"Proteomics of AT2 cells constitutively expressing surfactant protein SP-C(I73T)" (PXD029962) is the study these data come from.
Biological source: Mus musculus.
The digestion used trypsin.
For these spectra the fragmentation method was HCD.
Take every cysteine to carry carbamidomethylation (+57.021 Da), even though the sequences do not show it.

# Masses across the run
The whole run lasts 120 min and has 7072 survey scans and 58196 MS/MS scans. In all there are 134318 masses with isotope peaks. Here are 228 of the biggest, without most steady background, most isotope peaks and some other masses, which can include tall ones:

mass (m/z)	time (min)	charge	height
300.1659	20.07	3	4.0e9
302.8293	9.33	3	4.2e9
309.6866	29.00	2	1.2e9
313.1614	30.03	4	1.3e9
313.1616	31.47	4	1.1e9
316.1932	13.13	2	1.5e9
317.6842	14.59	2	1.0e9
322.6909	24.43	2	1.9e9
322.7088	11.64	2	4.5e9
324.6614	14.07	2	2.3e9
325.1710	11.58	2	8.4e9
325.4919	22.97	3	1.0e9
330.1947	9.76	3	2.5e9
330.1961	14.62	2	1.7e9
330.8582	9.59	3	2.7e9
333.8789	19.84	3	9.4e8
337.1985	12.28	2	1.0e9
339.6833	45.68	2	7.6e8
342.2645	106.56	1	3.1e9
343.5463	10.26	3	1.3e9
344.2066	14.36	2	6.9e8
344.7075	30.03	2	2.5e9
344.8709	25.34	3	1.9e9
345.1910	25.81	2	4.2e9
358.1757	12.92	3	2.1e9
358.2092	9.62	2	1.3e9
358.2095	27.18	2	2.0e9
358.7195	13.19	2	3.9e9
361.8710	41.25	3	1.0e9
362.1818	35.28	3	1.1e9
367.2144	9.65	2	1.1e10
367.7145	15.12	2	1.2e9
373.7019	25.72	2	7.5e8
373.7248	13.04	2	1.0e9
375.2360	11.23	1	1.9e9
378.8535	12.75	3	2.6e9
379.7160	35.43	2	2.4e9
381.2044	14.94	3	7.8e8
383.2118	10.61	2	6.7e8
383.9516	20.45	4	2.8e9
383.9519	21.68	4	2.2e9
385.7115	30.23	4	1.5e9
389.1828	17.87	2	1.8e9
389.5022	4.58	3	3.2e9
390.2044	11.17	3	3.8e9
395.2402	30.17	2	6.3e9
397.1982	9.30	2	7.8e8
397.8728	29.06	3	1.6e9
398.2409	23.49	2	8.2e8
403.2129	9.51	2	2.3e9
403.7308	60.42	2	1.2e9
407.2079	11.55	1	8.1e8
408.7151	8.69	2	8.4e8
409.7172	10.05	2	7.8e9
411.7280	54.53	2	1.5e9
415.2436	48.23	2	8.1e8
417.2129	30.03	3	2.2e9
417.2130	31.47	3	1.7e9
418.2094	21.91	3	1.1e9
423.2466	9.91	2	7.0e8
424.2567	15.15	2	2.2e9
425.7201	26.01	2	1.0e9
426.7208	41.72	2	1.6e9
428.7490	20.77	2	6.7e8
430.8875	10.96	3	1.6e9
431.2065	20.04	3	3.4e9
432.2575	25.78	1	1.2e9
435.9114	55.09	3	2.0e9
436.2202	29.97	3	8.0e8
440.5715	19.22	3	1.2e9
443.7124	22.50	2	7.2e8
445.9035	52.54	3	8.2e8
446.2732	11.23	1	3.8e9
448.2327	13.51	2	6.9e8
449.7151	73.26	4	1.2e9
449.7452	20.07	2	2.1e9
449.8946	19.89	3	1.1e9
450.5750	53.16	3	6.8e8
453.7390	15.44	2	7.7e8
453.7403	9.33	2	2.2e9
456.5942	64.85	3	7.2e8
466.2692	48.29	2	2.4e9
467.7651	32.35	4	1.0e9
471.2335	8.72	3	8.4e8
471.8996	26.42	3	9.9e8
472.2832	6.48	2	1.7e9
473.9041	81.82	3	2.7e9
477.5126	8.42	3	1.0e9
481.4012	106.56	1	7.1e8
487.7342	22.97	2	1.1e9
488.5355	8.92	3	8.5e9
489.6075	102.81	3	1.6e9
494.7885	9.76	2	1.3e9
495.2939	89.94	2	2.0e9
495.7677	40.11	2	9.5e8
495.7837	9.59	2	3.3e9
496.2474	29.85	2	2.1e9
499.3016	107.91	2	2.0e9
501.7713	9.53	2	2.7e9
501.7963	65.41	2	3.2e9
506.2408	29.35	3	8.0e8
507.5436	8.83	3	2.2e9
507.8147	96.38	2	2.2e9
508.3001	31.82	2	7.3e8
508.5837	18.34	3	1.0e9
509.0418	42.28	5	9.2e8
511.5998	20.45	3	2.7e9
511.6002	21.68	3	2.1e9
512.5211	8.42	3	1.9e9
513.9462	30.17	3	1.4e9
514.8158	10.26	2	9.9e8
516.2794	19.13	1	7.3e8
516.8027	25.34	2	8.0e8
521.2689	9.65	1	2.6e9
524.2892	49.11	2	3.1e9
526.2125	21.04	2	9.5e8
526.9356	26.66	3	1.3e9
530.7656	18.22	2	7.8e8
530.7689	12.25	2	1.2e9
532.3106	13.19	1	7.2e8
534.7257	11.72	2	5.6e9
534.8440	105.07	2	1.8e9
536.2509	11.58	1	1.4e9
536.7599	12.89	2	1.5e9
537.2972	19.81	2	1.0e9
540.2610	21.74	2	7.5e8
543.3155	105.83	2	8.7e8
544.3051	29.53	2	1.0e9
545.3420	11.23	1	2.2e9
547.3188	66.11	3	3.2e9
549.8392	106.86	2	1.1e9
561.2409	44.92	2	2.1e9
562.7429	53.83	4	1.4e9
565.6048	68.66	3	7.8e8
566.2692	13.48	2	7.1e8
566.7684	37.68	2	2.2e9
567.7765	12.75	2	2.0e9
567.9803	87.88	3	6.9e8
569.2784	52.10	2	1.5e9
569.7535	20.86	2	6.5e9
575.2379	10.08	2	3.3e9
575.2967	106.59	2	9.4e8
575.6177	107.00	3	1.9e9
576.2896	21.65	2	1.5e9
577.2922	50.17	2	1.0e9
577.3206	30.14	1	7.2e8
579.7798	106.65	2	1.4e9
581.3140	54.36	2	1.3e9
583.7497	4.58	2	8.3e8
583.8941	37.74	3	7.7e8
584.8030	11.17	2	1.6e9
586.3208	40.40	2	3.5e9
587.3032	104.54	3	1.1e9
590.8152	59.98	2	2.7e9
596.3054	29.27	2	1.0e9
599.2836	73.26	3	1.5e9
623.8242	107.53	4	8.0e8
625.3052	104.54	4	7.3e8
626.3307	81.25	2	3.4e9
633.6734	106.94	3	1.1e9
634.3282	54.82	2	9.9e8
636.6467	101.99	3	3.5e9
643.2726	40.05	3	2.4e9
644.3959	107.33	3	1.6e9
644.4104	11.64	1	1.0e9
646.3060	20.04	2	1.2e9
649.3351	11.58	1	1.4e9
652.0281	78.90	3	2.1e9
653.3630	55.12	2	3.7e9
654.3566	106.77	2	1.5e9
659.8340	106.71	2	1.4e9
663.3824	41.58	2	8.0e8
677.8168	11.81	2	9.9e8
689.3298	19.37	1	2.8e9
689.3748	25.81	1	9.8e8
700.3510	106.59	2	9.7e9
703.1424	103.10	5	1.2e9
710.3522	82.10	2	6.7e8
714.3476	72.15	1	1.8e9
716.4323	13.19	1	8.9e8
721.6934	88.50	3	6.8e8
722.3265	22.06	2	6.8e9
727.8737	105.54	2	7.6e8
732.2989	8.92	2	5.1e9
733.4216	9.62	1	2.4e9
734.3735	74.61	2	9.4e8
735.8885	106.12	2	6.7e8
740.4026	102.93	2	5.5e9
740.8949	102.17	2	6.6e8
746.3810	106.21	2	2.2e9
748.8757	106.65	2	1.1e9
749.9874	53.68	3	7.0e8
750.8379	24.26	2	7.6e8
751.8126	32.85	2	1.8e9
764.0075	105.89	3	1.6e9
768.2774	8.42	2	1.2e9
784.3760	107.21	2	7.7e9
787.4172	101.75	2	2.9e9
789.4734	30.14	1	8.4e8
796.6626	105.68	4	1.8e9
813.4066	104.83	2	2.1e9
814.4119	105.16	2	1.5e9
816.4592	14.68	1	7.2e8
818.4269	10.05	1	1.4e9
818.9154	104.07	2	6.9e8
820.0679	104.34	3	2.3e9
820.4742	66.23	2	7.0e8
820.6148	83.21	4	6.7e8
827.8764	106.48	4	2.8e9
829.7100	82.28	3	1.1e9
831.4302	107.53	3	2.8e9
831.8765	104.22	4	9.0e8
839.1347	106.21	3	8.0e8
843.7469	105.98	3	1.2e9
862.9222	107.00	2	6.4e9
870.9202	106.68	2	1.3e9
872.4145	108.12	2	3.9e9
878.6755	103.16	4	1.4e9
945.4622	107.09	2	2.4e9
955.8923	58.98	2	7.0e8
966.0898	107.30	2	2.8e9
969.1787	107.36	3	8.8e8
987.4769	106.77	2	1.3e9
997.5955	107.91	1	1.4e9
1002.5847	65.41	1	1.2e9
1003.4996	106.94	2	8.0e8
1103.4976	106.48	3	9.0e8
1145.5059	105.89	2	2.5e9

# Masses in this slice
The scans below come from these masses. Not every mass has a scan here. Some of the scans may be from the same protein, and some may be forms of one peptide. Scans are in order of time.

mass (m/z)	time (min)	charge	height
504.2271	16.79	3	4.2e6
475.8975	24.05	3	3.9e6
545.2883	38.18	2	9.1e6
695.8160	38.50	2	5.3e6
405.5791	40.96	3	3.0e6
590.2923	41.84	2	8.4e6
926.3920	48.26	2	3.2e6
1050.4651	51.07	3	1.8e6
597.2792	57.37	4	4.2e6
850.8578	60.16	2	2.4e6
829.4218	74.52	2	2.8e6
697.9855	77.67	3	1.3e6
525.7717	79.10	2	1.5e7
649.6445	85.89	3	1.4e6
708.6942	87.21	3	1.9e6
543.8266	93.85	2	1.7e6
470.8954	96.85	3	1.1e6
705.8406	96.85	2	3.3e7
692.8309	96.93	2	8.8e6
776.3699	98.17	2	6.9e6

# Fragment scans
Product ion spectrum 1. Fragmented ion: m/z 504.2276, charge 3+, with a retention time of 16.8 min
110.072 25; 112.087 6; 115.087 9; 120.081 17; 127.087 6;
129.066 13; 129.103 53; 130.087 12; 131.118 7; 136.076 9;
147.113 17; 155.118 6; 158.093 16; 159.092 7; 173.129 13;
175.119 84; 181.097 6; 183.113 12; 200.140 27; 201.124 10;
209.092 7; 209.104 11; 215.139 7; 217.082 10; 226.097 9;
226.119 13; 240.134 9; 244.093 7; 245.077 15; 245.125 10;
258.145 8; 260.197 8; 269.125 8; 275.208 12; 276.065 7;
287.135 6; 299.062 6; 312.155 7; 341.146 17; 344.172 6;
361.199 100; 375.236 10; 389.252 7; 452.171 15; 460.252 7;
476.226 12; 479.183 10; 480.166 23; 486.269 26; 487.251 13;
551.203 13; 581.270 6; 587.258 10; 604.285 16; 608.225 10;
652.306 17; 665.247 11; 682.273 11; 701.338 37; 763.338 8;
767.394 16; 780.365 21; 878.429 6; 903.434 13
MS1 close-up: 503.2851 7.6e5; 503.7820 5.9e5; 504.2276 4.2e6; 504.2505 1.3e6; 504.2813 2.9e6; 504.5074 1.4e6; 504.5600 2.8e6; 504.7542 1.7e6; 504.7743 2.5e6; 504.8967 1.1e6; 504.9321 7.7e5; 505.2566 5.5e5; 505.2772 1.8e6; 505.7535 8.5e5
Interpretation: QCAHAGGQPQDWR
Confidence: 0.99
Runners-up: none
Identified fragments: {"y1": 175.119, "y2": 361.199, "y3": 476.226, "y4": 604.285, "y5": 701.338, "b7": 682.273, "y1-NH3": 158.093, "y2-NH3": 344.172, "y4-NH3": 587.258, "b4-H2O": 479.183, "b4-NH3": 480.166, "b5-NH3": 551.203, "b6-NH3": 608.225, "b7-NH3": 665.247, "int AG": 129.066, "int AH": 209.104, "int QP": 226.119, "int QD": 244.093, "int PQD": 341.146, "immonium H": 110.072, "immonium R-NH3": 112.087, "immonium W": 159.092}

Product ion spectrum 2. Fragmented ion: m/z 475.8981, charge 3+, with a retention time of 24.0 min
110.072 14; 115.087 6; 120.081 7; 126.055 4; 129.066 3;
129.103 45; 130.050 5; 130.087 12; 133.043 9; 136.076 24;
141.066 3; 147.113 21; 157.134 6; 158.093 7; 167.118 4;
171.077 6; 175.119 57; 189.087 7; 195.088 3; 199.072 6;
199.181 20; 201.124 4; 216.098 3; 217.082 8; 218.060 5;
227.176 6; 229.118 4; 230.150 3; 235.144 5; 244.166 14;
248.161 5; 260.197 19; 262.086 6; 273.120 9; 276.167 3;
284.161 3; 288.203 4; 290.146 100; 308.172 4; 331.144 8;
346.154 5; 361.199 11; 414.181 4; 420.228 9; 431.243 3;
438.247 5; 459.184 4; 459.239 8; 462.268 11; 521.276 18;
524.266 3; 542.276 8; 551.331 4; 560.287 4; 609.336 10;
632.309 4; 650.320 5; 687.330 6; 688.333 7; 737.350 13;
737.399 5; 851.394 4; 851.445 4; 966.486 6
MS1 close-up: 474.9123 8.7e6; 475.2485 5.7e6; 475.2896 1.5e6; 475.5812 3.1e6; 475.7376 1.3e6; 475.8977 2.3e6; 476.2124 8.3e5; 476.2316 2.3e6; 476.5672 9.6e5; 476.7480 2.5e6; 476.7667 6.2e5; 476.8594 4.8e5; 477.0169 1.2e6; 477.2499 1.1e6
Interpretation: KCGLTESETCLK
Confidence: 0.99
Runners-up: none
Identified fragments: {"y1": 147.113, "y2": 260.197, "y3": 420.228, "y4": 521.276, "y5": 650.320, "y6": 737.350, "b3": 346.154, "b4": 459.239, "b5": 560.287, "y1-H2O": 129.103, "y1-NH3": 130.087, "y5-H2O": 632.309, "b5-H2O": 542.276, "a4": 431.243, "immonium C(cam)": 133.043}

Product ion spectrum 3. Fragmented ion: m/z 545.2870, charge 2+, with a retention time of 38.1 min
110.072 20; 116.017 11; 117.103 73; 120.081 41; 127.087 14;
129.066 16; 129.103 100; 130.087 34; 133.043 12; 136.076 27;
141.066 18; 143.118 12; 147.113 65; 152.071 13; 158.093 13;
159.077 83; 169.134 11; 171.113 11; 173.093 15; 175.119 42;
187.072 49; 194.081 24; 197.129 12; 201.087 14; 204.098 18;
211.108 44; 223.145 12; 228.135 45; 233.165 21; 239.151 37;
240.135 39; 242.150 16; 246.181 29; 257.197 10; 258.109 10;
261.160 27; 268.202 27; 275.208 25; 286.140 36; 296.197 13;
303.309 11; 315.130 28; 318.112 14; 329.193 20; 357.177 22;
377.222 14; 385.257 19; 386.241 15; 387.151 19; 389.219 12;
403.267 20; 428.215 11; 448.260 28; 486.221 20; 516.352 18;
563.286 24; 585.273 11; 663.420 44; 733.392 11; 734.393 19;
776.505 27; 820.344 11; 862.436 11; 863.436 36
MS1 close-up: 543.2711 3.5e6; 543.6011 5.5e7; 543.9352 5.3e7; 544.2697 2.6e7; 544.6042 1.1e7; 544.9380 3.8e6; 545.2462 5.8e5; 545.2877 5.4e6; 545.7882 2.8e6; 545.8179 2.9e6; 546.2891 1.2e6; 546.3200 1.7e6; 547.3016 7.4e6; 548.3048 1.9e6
Interpretation: VQEAVDAMVK
Confidence: 0.99
Runners-up: none
Identified fragments: {"y1": 147.113, "y2": 246.181, "y3": 377.222, "y4": 448.260, "y5": 563.286, "y7": 733.392, "y8": 862.436, "b2": 228.135, "b3": 357.177, "b4": 428.215, "y1-H2O": 129.103, "y1-NH3": 130.087, "b2-NH3": 211.108, "int AVD": 286.140, "int DAM": 318.112}
Likely co-fragmented peptide: DAQLFIQKK [z=2] - b2 187.072, y2 275.208, b3 315.130, y3 403.267, y4 516.352, y5 663.420, y6 776.505

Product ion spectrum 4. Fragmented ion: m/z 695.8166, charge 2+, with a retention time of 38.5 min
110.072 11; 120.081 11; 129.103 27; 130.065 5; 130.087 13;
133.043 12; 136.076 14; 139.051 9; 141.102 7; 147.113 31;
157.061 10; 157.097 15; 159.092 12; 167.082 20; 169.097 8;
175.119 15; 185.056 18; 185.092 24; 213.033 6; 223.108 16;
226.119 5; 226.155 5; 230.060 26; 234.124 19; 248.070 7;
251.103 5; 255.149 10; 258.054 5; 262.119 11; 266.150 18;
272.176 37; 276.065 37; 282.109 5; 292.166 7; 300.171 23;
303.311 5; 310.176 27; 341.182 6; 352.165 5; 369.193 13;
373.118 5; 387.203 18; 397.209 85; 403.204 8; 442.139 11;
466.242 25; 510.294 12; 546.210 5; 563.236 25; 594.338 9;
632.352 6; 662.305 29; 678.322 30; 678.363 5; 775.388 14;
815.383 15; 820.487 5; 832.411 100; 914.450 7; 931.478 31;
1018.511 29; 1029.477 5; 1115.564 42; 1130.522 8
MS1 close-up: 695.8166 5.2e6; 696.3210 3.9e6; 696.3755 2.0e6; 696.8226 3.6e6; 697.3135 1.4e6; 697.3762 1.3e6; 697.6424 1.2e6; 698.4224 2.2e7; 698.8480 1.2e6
Interpretation: CDPSVGLVCNNR
Confidence: 0.99
Runners-up: none
Identified fragments: {"y1": 175.119, "y3": 403.204, "y4": 563.236, "y5": 662.305, "y6": 775.388, "y7": 832.411, "y8": 931.478, "y8 2+": 466.242, "y9": 1018.511, "y10": 1115.564, "b2": 276.065, "b3": 373.118, "y4-NH3": 546.210, "y7-NH3": 815.383, "y8-NH3": 914.450, "b2-H2O": 258.054, "b4-H2O": 442.139, "a1": 133.043, "a2": 248.070, "int PSVG": 341.182}

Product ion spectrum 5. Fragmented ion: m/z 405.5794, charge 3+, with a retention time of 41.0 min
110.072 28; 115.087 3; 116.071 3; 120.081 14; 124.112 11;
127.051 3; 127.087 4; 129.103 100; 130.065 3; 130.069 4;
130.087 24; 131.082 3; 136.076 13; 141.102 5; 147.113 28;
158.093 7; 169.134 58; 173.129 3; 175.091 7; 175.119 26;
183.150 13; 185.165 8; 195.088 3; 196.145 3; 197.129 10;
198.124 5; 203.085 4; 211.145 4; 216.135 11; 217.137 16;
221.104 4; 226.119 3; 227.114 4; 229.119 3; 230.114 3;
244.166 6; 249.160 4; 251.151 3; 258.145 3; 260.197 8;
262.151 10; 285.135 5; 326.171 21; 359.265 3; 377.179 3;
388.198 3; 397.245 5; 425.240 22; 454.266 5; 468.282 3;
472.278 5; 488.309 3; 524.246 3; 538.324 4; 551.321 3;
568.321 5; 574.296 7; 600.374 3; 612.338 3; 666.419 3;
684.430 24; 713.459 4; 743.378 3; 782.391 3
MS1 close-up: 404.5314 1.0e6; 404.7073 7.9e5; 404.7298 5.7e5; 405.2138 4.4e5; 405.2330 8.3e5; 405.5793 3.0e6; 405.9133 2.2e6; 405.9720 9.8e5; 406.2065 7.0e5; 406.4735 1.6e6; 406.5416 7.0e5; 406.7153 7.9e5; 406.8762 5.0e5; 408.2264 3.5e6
Interpretation: LMASKPVEVIK
Confidence: 0.99
Runners-up: none
Identified fragments: {"y1": 147.113, "y2": 260.197, "y3": 359.265, "y4": 488.309, "y6": 684.430, "y10 2+": 551.321, "y1-H2O": 129.103, "y1-NH3": 130.087, "y6-H2O": 666.419, "a2": 217.137}

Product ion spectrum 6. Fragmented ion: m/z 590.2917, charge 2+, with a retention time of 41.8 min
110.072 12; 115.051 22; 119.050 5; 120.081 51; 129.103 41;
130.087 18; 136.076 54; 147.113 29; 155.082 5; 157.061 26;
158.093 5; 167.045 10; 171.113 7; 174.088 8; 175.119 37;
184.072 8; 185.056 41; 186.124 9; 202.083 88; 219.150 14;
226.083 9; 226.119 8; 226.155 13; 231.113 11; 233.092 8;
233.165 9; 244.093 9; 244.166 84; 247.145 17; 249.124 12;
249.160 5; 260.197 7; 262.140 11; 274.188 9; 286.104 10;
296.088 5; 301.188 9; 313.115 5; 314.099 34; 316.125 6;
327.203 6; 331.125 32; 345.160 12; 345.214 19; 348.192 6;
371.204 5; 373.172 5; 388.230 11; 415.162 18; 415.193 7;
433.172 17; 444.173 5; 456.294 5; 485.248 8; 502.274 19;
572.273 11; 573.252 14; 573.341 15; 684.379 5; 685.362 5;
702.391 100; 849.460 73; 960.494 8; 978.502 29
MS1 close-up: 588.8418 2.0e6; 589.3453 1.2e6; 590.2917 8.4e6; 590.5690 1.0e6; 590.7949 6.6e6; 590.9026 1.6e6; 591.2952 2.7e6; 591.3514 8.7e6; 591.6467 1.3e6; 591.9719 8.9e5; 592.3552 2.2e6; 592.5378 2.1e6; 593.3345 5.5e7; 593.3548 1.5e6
Interpretation: SNEFLSNNVR
Confidence: 0.99
Runners-up: none
Identified fragments: {"y1": 175.119, "y2": 274.188, "y3": 388.230, "y4": 502.274, "y6": 702.391, "y7": 849.460, "y8": 978.502, "b2": 202.083, "b3": 331.125, "y1-NH3": 158.093, "y3-NH3": 371.204, "y4-NH3": 485.248, "y6-H2O": 684.379, "y6-NH3": 685.362, "y8-H2O": 960.494, "b2-H2O": 184.072, "b2-NH3": 185.056, "b3-H2O": 313.115, "b3-NH3": 314.099, "a2": 174.088, "int NE-H2O": 226.083, "int NE": 244.093, "int SNN": 316.125, "int FLS": 348.192, "int SNNV": 415.193, "immonium F": 120.081}

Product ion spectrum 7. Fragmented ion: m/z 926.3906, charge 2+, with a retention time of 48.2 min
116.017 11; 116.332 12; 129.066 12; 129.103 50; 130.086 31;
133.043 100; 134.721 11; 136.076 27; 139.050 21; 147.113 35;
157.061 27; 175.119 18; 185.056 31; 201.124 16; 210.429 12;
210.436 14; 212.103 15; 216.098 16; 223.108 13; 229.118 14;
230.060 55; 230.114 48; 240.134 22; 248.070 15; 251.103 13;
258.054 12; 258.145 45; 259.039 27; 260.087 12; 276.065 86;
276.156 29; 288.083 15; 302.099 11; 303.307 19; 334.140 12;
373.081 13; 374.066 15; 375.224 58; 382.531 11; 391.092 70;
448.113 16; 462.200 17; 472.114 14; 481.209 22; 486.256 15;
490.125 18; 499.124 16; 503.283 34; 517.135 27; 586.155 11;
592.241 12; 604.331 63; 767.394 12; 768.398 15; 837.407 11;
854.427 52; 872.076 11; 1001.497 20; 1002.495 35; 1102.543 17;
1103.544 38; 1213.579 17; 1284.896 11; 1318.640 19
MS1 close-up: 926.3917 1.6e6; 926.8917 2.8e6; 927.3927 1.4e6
Interpretation: CDDGSSQTFSYTQVEK
Confidence: 0.99
Runners-up: none
Identified fragments: {"y1": 147.113, "y2": 276.156, "y3": 375.224, "y4": 503.283, "y5": 604.331, "y6": 767.394, "y7": 854.427, "y8": 1001.497, "y9": 1102.543, "b2": 276.065, "b3": 391.092, "b4": 448.113, "y1-H2O": 129.103, "y1-NH3": 130.086, "y2-H2O": 258.145, "y4-NH3": 486.256, "y7-NH3": 837.407, "y10-NH3": 1213.579, "b2-H2O": 258.054, "b3-H2O": 373.081, "b5-H2O": 517.135, "a1": 133.043, "a2": 248.070, "int VE-CO": 201.124, "int QT-H2O": 212.103, "int SQ": 216.098, "int SY-CO": 223.108, "int VE": 229.118, "int QT": 230.114, "int SY": 251.103, "int DGS": 260.087, "int DDG": 288.083, "immonium Y": 136.076}

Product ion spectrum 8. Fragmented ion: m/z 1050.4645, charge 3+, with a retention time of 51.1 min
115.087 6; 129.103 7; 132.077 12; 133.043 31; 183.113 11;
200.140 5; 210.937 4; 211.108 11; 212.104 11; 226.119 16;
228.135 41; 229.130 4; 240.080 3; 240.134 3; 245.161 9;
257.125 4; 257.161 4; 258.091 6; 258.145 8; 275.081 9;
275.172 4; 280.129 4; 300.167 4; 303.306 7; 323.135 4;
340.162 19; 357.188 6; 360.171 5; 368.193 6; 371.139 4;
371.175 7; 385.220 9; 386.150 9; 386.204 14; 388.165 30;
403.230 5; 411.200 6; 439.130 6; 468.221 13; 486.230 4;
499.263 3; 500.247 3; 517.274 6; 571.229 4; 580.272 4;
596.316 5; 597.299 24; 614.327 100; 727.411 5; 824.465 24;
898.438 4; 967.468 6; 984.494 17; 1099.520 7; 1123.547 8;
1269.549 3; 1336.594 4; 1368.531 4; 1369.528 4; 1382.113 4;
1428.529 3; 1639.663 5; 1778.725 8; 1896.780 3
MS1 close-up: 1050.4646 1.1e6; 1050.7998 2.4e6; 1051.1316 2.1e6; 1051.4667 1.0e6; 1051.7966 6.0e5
Interpretation: INCPQGQAQLREDGCCYDCPLPNQQK
Confidence: 0.90
Runners-up: none
Identified fragments: {"y2": 275.172, "y3": 403.230, "y4": 517.274, "y5": 614.327, "y6": 727.411, "y7": 824.465, "y8": 984.494, "y9": 1099.520, "y13": 1639.663, "b2": 228.135, "b3": 388.165, "y1-H2O": 129.103, "y2-H2O": 257.161, "y2-NH3": 258.145, "y3-H2O": 385.220, "y3-NH3": 386.204, "y4-H2O": 499.263, "y4-NH3": 500.247, "y5-NH3": 597.299, "y8-NH3": 967.468, "b2-NH3": 211.108, "b3-NH3": 371.139, "a2": 200.140, "a3": 360.171, "int PN": 212.104, "int PQ": 226.119, "int QQ-CO": 229.130, "int QQ": 257.125, "int CP": 258.091, "int NC": 275.081, "int PNQ": 340.162, "int CPL": 371.175, "int CPQ": 386.150, "int PQGQ": 411.200, "int CYD": 439.130, "int PNQQ": 468.221, "immonium C(cam)": 133.043}

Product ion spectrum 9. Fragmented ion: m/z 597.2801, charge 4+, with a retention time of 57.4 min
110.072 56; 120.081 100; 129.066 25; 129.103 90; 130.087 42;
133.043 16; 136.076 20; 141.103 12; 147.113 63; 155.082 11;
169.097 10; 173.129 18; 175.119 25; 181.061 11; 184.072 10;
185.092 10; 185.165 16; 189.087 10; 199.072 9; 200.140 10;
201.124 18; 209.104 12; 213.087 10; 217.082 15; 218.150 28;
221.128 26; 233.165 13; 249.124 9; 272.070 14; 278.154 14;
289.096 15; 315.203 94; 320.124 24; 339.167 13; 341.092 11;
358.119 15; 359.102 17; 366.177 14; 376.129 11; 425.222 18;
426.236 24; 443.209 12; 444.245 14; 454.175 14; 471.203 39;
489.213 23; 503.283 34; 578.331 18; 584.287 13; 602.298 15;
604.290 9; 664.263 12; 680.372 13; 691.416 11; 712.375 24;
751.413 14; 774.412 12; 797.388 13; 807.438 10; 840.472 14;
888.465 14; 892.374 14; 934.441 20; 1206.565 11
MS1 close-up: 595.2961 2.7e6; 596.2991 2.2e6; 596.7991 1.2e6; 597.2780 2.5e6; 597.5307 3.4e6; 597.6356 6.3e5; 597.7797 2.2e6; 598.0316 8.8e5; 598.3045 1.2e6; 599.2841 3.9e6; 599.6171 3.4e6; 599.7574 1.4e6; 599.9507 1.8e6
Interpretation: QCSIINSETFSACHAHVEPAK
Confidence: 0.99
Runners-up: none
Identified fragments: {"y1": 147.113, "y2": 218.150, "y3": 315.203, "y4": 444.245, "y6": 680.372, "y7": 751.413, "y8": 888.465, "y11": 1206.565, "b2": 289.096, "b3": 376.129, "b4": 489.213, "b5": 602.298, "y1-H2O": 129.103, "y1-NH3": 130.087, "y2-H2O": 200.140, "y2-NH3": 201.124, "y4-H2O": 426.236, "b2-NH3": 272.070, "b3-H2O": 358.119, "b3-NH3": 359.102, "b4-H2O": 471.203, "b5-H2O": 584.287, "int PA-CO": 141.103, "int PA": 169.097, "int SE-CO": 189.087, "int SE-H2O": 199.072, "int HA": 209.104, "int SE": 217.082, "int TF-CO": 221.128, "int TF": 249.124, "int HVE": 366.177, "immonium H": 110.072, "immonium F": 120.081, "immonium C(cam)": 133.043}

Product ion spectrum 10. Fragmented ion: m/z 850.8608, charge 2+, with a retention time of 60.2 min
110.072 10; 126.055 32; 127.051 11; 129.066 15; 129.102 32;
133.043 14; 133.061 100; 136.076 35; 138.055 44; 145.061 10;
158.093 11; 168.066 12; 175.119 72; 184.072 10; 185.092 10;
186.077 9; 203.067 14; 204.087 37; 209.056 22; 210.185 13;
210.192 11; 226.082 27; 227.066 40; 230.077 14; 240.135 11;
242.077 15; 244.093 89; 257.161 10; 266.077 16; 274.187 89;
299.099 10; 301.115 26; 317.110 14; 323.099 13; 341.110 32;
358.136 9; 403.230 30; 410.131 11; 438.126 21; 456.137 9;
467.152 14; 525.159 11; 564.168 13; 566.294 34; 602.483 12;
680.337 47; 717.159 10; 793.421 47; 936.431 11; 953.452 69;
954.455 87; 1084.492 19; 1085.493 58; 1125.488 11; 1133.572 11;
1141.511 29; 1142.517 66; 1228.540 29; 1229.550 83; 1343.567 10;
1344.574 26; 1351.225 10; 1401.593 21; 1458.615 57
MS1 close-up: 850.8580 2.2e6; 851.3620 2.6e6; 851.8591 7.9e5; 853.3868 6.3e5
Interpretation: DQGGDSGMCLNYEVR
Confidence: 0.99
Runners-up: none
Identified fragments: {"y1": 175.119, "y2": 274.187, "y3": 403.230, "y4": 566.294, "y5": 680.337, "y6": 793.421, "y7": 953.452, "y8": 1084.492, "y9": 1141.511, "y10": 1228.540, "y11": 1343.567, "b2": 244.093, "b3": 301.115, "b4": 358.136, "y1-NH3": 158.093, "y2-NH3": 257.161, "y7-NH3": 936.431, "b2-H2O": 226.082, "b2-NH3": 227.066, "b4-NH3": 341.110, "b5-NH3": 456.137, "int SG-H2O": 127.051, "int SG": 145.061, "int DS": 203.067, "int GGD": 230.077, "int GGDS": 317.110, "immonium C(cam)": 133.043, "immonium Y": 136.076}

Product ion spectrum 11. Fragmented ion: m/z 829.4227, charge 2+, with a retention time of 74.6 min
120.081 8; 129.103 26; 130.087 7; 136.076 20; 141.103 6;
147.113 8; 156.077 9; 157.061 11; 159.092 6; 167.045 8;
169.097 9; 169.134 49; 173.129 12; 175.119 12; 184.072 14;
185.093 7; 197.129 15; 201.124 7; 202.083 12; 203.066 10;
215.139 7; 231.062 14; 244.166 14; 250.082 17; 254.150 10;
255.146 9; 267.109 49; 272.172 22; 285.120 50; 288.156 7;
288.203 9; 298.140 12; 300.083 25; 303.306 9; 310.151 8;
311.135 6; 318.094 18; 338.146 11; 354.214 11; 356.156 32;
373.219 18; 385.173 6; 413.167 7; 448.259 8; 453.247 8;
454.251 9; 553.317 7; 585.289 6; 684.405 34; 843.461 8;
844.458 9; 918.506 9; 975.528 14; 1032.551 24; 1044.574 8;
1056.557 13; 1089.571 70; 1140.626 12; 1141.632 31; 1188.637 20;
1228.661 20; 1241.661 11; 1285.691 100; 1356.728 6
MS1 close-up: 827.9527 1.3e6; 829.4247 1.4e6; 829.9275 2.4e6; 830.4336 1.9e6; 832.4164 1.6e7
Interpretation: DDSISPSLTLQEAGPK
Confidence: 0.90
Runners-up: none
Identified fragments: {"y1": 147.113, "y2": 244.166, "y8": 843.461, "y11": 1140.626, "b2": 231.062, "b3": 318.094, "y1-H2O": 129.103, "y1-NH3": 130.087, "y4-H2O": 354.214, "b3-H2O": 300.083, "b4-H2O": 413.167, "a2": 203.066}

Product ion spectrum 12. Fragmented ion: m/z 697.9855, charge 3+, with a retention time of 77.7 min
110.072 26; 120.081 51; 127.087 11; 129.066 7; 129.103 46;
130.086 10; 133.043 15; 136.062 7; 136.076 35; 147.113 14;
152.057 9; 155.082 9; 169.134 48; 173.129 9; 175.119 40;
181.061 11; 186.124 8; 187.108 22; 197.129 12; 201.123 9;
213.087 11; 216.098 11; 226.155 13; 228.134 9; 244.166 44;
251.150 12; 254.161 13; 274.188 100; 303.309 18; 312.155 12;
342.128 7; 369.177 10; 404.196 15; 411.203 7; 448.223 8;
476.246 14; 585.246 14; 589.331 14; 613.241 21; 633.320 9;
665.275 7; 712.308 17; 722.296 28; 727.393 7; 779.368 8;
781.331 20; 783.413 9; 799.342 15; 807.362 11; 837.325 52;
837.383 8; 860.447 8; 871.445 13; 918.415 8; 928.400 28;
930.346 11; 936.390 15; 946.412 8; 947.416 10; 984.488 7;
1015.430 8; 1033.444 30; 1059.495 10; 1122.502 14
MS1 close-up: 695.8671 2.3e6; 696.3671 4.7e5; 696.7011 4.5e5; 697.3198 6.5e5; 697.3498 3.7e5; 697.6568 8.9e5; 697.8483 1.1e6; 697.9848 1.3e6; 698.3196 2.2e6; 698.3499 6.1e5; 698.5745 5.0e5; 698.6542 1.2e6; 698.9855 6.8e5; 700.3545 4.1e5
Interpretation: DVTCHVSFIPVDGCTCPK
Confidence: 0.99
Runners-up: none
Identified fragments: {"y1": 147.113, "y2": 244.166, "y3": 404.196, "y5": 665.275, "y6": 722.296, "y7": 837.325, "y8": 936.390, "y9": 1033.444, "b5": 613.241, "b6": 712.308, "b7": 799.342, "b8": 946.412, "b9": 1059.495, "y1-H2O": 129.103, "y1-NH3": 130.086, "y2-H2O": 226.155, "y9-H2O": 1015.430, "b7-H2O": 781.331, "b8-H2O": 928.400, "a2": 187.108, "a5": 585.246, "a8": 918.415, "int PVD": 312.155, "int PVDG": 369.177, "immonium H": 110.072, "immonium F": 120.081, "immonium C(cam)": 133.043}

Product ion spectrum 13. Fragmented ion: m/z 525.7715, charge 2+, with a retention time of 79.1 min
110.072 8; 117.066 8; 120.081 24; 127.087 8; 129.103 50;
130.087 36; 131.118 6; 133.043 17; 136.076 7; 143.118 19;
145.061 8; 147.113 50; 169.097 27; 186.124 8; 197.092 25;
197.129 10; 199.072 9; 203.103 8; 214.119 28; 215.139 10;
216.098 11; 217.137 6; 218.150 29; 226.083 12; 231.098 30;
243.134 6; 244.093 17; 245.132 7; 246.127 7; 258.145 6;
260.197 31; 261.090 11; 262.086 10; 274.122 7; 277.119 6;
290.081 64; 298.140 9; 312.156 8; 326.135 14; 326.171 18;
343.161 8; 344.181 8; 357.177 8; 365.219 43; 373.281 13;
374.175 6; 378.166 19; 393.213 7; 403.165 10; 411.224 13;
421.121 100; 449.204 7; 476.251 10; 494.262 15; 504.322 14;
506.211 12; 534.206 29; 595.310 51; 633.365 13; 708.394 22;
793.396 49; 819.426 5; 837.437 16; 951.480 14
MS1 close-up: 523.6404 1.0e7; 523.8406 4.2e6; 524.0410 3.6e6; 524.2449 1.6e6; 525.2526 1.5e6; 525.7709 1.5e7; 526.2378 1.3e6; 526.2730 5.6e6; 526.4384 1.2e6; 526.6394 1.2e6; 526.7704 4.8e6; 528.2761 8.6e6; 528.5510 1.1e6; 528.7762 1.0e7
Interpretation: SGICEMILK
Confidence: 0.99
Runners-up: none
Identified fragments: {"y1": 147.113, "y2": 260.197, "y3": 373.281, "y4": 504.322, "y5": 633.365, "y6": 793.396, "b2": 145.061, "b3": 258.145, "y1-H2O": 129.103, "y1-NH3": 130.087, "a2": 117.066, "immonium C(cam)": 133.043}

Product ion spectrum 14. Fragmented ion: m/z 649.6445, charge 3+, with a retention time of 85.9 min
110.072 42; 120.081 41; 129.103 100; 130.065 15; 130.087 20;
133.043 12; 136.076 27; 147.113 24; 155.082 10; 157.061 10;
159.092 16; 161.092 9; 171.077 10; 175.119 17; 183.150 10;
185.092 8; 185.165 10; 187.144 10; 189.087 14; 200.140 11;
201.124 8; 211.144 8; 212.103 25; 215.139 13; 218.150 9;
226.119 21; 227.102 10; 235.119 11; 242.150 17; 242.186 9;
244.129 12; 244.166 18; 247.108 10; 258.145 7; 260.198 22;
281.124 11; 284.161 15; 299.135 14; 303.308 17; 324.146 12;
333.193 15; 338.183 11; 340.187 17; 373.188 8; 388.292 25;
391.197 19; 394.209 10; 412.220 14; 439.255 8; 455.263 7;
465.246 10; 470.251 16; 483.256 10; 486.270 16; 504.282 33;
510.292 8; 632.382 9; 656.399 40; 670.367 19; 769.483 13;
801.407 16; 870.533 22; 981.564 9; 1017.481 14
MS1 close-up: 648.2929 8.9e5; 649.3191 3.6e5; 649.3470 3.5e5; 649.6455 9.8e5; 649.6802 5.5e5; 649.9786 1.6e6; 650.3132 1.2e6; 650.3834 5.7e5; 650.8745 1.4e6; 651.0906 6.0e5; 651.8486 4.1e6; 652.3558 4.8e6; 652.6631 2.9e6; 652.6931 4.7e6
Interpretation: LPGGSIASSCSEMSLHWK
Confidence: 0.90
Runners-up: none
Identified fragments: {"y1": 147.113, "y2": 333.193, "y3": 470.251, "y5": 670.367, "y6": 801.407, "b2": 211.144, "b5": 412.220, "y1-H2O": 129.103, "y1-NH3": 130.087, "b5-H2O": 394.209, "a2": 183.150, "int PGG": 212.103, "int GSI": 258.145, "int PGGS": 299.135, "int SLH": 338.183, "int PGGSIA": 483.256, "immonium H": 110.072, "immonium C(cam)": 133.043, "immonium W": 159.092}

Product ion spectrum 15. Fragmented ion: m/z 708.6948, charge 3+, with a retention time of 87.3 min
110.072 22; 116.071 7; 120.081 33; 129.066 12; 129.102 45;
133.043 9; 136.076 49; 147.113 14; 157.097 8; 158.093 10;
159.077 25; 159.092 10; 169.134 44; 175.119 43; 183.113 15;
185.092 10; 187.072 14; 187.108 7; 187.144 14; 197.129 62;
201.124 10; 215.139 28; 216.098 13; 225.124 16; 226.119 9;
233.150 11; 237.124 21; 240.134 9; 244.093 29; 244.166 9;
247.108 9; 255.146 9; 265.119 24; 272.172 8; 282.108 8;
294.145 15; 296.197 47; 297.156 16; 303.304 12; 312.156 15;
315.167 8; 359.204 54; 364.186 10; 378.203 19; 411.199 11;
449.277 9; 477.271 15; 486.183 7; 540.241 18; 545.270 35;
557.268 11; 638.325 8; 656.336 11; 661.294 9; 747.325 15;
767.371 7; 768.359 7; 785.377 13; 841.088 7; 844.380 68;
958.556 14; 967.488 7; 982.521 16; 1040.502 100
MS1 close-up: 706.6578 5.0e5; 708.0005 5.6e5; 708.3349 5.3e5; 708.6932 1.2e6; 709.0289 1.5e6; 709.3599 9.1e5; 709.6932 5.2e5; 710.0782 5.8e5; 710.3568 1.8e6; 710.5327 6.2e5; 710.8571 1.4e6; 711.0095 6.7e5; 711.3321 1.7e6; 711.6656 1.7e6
Interpretation: QSVANGVEISVPVPSDADSPR
Confidence: 0.99
Runners-up: none
Identified fragments: {"y1": 175.119, "y2": 272.172, "y3": 359.204, "y5": 545.270, "y7": 747.325, "y8": 844.380, "y10": 1040.502, "b2": 216.098, "b3": 315.167, "b6": 557.268, "b7": 656.336, "b8": 785.377, "y1-NH3": 158.093, "y2-NH3": 255.146, "b3-H2O": 297.156, "b6-NH3": 540.241, "b7-H2O": 638.325, "b8-H2O": 767.371, "b8-NH3": 768.359, "b10-H2O": 967.488, "int VPV": 296.197, "int PSDAD": 486.183}

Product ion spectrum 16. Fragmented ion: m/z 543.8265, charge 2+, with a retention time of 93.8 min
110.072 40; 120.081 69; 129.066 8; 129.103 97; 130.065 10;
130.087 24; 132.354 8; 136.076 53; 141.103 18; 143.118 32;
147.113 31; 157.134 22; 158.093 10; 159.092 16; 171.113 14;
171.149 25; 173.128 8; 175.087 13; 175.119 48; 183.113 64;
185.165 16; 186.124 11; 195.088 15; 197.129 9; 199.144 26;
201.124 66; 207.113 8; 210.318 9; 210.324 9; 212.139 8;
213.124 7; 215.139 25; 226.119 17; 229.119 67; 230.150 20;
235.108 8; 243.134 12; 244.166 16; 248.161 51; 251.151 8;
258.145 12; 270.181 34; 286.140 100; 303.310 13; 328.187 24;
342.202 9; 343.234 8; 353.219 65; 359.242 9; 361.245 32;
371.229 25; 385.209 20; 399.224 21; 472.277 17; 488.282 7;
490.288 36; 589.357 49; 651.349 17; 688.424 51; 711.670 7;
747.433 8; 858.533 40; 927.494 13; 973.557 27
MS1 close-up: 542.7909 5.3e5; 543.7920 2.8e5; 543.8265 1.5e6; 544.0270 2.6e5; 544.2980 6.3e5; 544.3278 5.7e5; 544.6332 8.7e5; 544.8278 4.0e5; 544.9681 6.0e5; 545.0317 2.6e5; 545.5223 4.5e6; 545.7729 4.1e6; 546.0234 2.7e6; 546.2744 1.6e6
Interpretation: LDGLVVELTK
Confidence: 0.99
Runners-up: none
Identified fragments: {"y1": 147.113, "y2": 248.161, "y3": 361.245, "y4": 490.288, "y5": 589.357, "y6": 688.424, "y8": 858.533, "y9": 973.557, "b2": 229.119, "b3": 286.140, "b4": 399.224, "y1-H2O": 129.103, "y1-NH3": 130.087, "y2-H2O": 230.150, "y3-H2O": 343.234, "y4-H2O": 472.277, "a2": 201.124, "a3": 258.145, "a4": 371.229, "int GLV": 270.181, "int VVE": 328.187, "int VEL": 342.202, "int DGLV": 385.209}

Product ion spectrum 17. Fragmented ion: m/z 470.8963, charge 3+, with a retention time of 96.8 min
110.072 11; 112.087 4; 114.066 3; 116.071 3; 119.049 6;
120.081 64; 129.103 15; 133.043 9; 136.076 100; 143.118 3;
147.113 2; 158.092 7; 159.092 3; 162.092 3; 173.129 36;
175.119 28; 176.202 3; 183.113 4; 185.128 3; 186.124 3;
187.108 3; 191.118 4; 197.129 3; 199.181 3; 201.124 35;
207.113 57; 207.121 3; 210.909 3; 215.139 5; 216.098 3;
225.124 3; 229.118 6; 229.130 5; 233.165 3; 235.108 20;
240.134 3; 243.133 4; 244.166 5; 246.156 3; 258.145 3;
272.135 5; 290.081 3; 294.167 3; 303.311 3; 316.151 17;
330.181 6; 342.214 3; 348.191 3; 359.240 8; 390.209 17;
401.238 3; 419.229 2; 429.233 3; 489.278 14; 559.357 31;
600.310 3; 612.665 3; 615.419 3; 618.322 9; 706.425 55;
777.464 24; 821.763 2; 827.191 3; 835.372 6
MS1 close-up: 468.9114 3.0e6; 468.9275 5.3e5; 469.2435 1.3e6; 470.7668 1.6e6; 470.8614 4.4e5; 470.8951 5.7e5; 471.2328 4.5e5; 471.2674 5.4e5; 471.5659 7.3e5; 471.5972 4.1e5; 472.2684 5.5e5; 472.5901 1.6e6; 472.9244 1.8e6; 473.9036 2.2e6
Interpretation: SLDLFGCEVTNR
Confidence: 0.99
Runners-up: none
Identified fragments: {"y1": 175.119, "y3": 390.209, "y4": 489.278, "y5": 618.322, "y7": 835.372, "b2": 201.124, "b3": 316.151, "b4": 429.233, "y1-NH3": 158.092, "y2-NH3": 272.135, "y5-H2O": 600.310, "b2-H2O": 183.113, "a2": 173.129, "a4": 401.238, "immonium R-NH3": 112.087, "immonium F": 120.081, "immonium C(cam)": 133.043}

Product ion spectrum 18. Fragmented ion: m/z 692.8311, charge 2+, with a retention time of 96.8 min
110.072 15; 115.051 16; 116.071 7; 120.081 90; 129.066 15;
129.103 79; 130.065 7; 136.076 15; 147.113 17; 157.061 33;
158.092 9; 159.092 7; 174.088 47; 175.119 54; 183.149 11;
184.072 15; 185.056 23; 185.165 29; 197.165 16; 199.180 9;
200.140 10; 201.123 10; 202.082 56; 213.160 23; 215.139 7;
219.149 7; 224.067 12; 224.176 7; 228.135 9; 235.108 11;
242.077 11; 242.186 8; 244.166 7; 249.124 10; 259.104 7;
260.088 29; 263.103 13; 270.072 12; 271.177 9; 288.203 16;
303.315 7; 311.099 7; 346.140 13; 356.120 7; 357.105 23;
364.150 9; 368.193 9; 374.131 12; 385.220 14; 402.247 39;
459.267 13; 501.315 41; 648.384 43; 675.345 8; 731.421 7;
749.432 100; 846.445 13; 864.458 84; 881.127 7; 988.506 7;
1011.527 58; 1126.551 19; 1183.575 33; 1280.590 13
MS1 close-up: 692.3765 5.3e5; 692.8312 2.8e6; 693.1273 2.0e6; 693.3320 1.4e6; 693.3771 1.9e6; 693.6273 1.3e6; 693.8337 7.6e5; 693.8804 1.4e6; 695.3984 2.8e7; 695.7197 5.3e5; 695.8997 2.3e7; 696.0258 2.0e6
Interpretation: NSGDFDTFVNLR
Confidence: 0.99
Runners-up: none
Identified fragments: {"y1": 175.119, "y2": 288.203, "y3": 402.247, "y4": 501.315, "y5": 648.384, "y6": 749.432, "y7": 864.458, "y8": 1011.527, "y9": 1126.551, "y10": 1183.575, "b2": 202.082, "b3": 259.104, "b4": 374.131, "y1-NH3": 158.092, "y2-NH3": 271.177, "y3-NH3": 385.220, "y6-H2O": 731.421, "y7-H2O": 846.445, "b2-H2O": 184.072, "b2-NH3": 185.056, "b3-NH3": 242.077, "b4-H2O": 356.120, "b4-NH3": 357.105, "a2": 174.088, "int NL-CO": 200.140, "int NL": 228.135, "int DF-CO": 235.108, "int TF": 249.124, "int SGD": 260.088, "int DF": 263.103, "int FDT-H2O": 346.140, "int FDT": 364.150, "immonium F": 120.081}

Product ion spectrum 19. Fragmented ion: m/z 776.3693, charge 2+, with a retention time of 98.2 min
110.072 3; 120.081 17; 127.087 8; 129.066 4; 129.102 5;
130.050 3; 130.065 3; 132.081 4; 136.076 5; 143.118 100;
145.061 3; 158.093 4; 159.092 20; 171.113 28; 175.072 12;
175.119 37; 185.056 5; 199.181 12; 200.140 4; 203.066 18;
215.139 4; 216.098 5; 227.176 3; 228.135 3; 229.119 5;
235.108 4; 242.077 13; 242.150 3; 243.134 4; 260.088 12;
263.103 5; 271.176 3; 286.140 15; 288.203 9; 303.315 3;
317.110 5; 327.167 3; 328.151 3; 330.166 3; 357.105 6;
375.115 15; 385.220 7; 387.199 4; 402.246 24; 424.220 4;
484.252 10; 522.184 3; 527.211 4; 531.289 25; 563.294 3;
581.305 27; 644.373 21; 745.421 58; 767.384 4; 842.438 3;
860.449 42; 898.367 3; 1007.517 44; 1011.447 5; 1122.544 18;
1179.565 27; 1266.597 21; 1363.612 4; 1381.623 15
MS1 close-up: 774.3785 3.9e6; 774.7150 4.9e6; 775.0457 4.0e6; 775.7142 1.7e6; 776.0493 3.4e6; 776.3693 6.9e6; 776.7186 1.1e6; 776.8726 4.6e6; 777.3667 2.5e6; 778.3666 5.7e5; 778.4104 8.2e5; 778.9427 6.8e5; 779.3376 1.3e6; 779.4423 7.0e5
Interpretation: GIDSGDFDTLENLR
Confidence: 0.99
Runners-up: none
Identified fragments: {"y1": 175.119, "y2": 288.203, "y3": 402.246, "y4": 531.289, "y5": 644.373, "y6": 745.421, "y7": 860.449, "y8": 1007.517, "y9": 1122.544, "y10": 1179.565, "y11": 1266.597, "y12": 1381.623, "b2": 171.113, "b3": 286.140, "y1-NH3": 158.093, "y2-NH3": 271.176, "y3-NH3": 385.220, "y7-H2O": 842.438, "y12-H2O": 1363.612, "b6-H2O": 527.211, "a2": 143.118, "int SG": 145.061, "int DS-CO": 175.072, "int DS-H2O": 185.056, "int NL-CO": 200.140, "int DS": 203.066, "int TL": 215.139, "int NL": 228.135, "int ID": 229.119, "int DF-CO": 235.108, "int DSG-H2O": 242.077, "int LE": 243.134, "int DSG": 260.088, "int DF": 263.103, "int DTL": 330.166, "int DSGD": 375.115, "immonium F": 120.081}

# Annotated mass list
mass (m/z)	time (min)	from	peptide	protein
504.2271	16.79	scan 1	QCAHAGGQPQDWR	Muc5ac
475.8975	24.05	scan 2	KCGLTESETCLK	Muc5ac
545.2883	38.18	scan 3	VQEAVDAMVK	Fam136a
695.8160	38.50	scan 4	CDPSVGLVCNNR	Muc5ac
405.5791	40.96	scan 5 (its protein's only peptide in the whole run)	LMASKPVEVIK	Ints4 (rests on one peptide)
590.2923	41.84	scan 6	SNEFLSNNVR	Muc5ac
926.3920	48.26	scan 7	CDDGSSQTFSYTQVEK	Muc5ac
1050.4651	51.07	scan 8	INCPQGQAQLREDGCCYDCPLPNQQK	Muc5ac
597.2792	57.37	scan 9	QCSIINSETFSACHAHVEPAK	Muc5ac
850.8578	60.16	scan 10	DQGGDSGMCLNYEVR	Muc5ac
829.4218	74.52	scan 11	DDSISPSLTLQEAGPK	Muc5ac
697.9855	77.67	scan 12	DVTCHVSFIPVDGCTCPK	Muc5ac
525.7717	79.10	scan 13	SGICEMILK	Muc5ac
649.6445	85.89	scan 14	LPGGSIASSCSEMSLHWK	Muc5ac
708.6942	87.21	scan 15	QSVANGVEISVPVPSDADSPR	Ap1m2
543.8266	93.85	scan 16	LDGLVVELTK	Muc5ac
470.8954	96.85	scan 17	SLDLFGCEVTNR	Anp32b
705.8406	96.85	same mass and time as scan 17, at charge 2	SLDLFGCEVTNR	Anp32b
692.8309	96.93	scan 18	NSGDFDTFVNLR	Muc5ac
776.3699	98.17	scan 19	GIDSGDFDTLENLR	Muc5ac

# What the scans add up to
- Scans 1, 2, 4, 6, 7, 8, 9, 10, 11, 12, 13, 14, 16, 18 and 19: 15 peptides of Mucin-2 (Muc5ac, E9QAQ8). These scans cover residues 139-148, 219-228, 262-270, 316-328, 476-487, 727-744, 1093-1113, 1408-1421, 1620-1631, 1828-1854, 2900-2917, 3038-3053, 3301-3326 and 3391-3406 of its 3455 residues.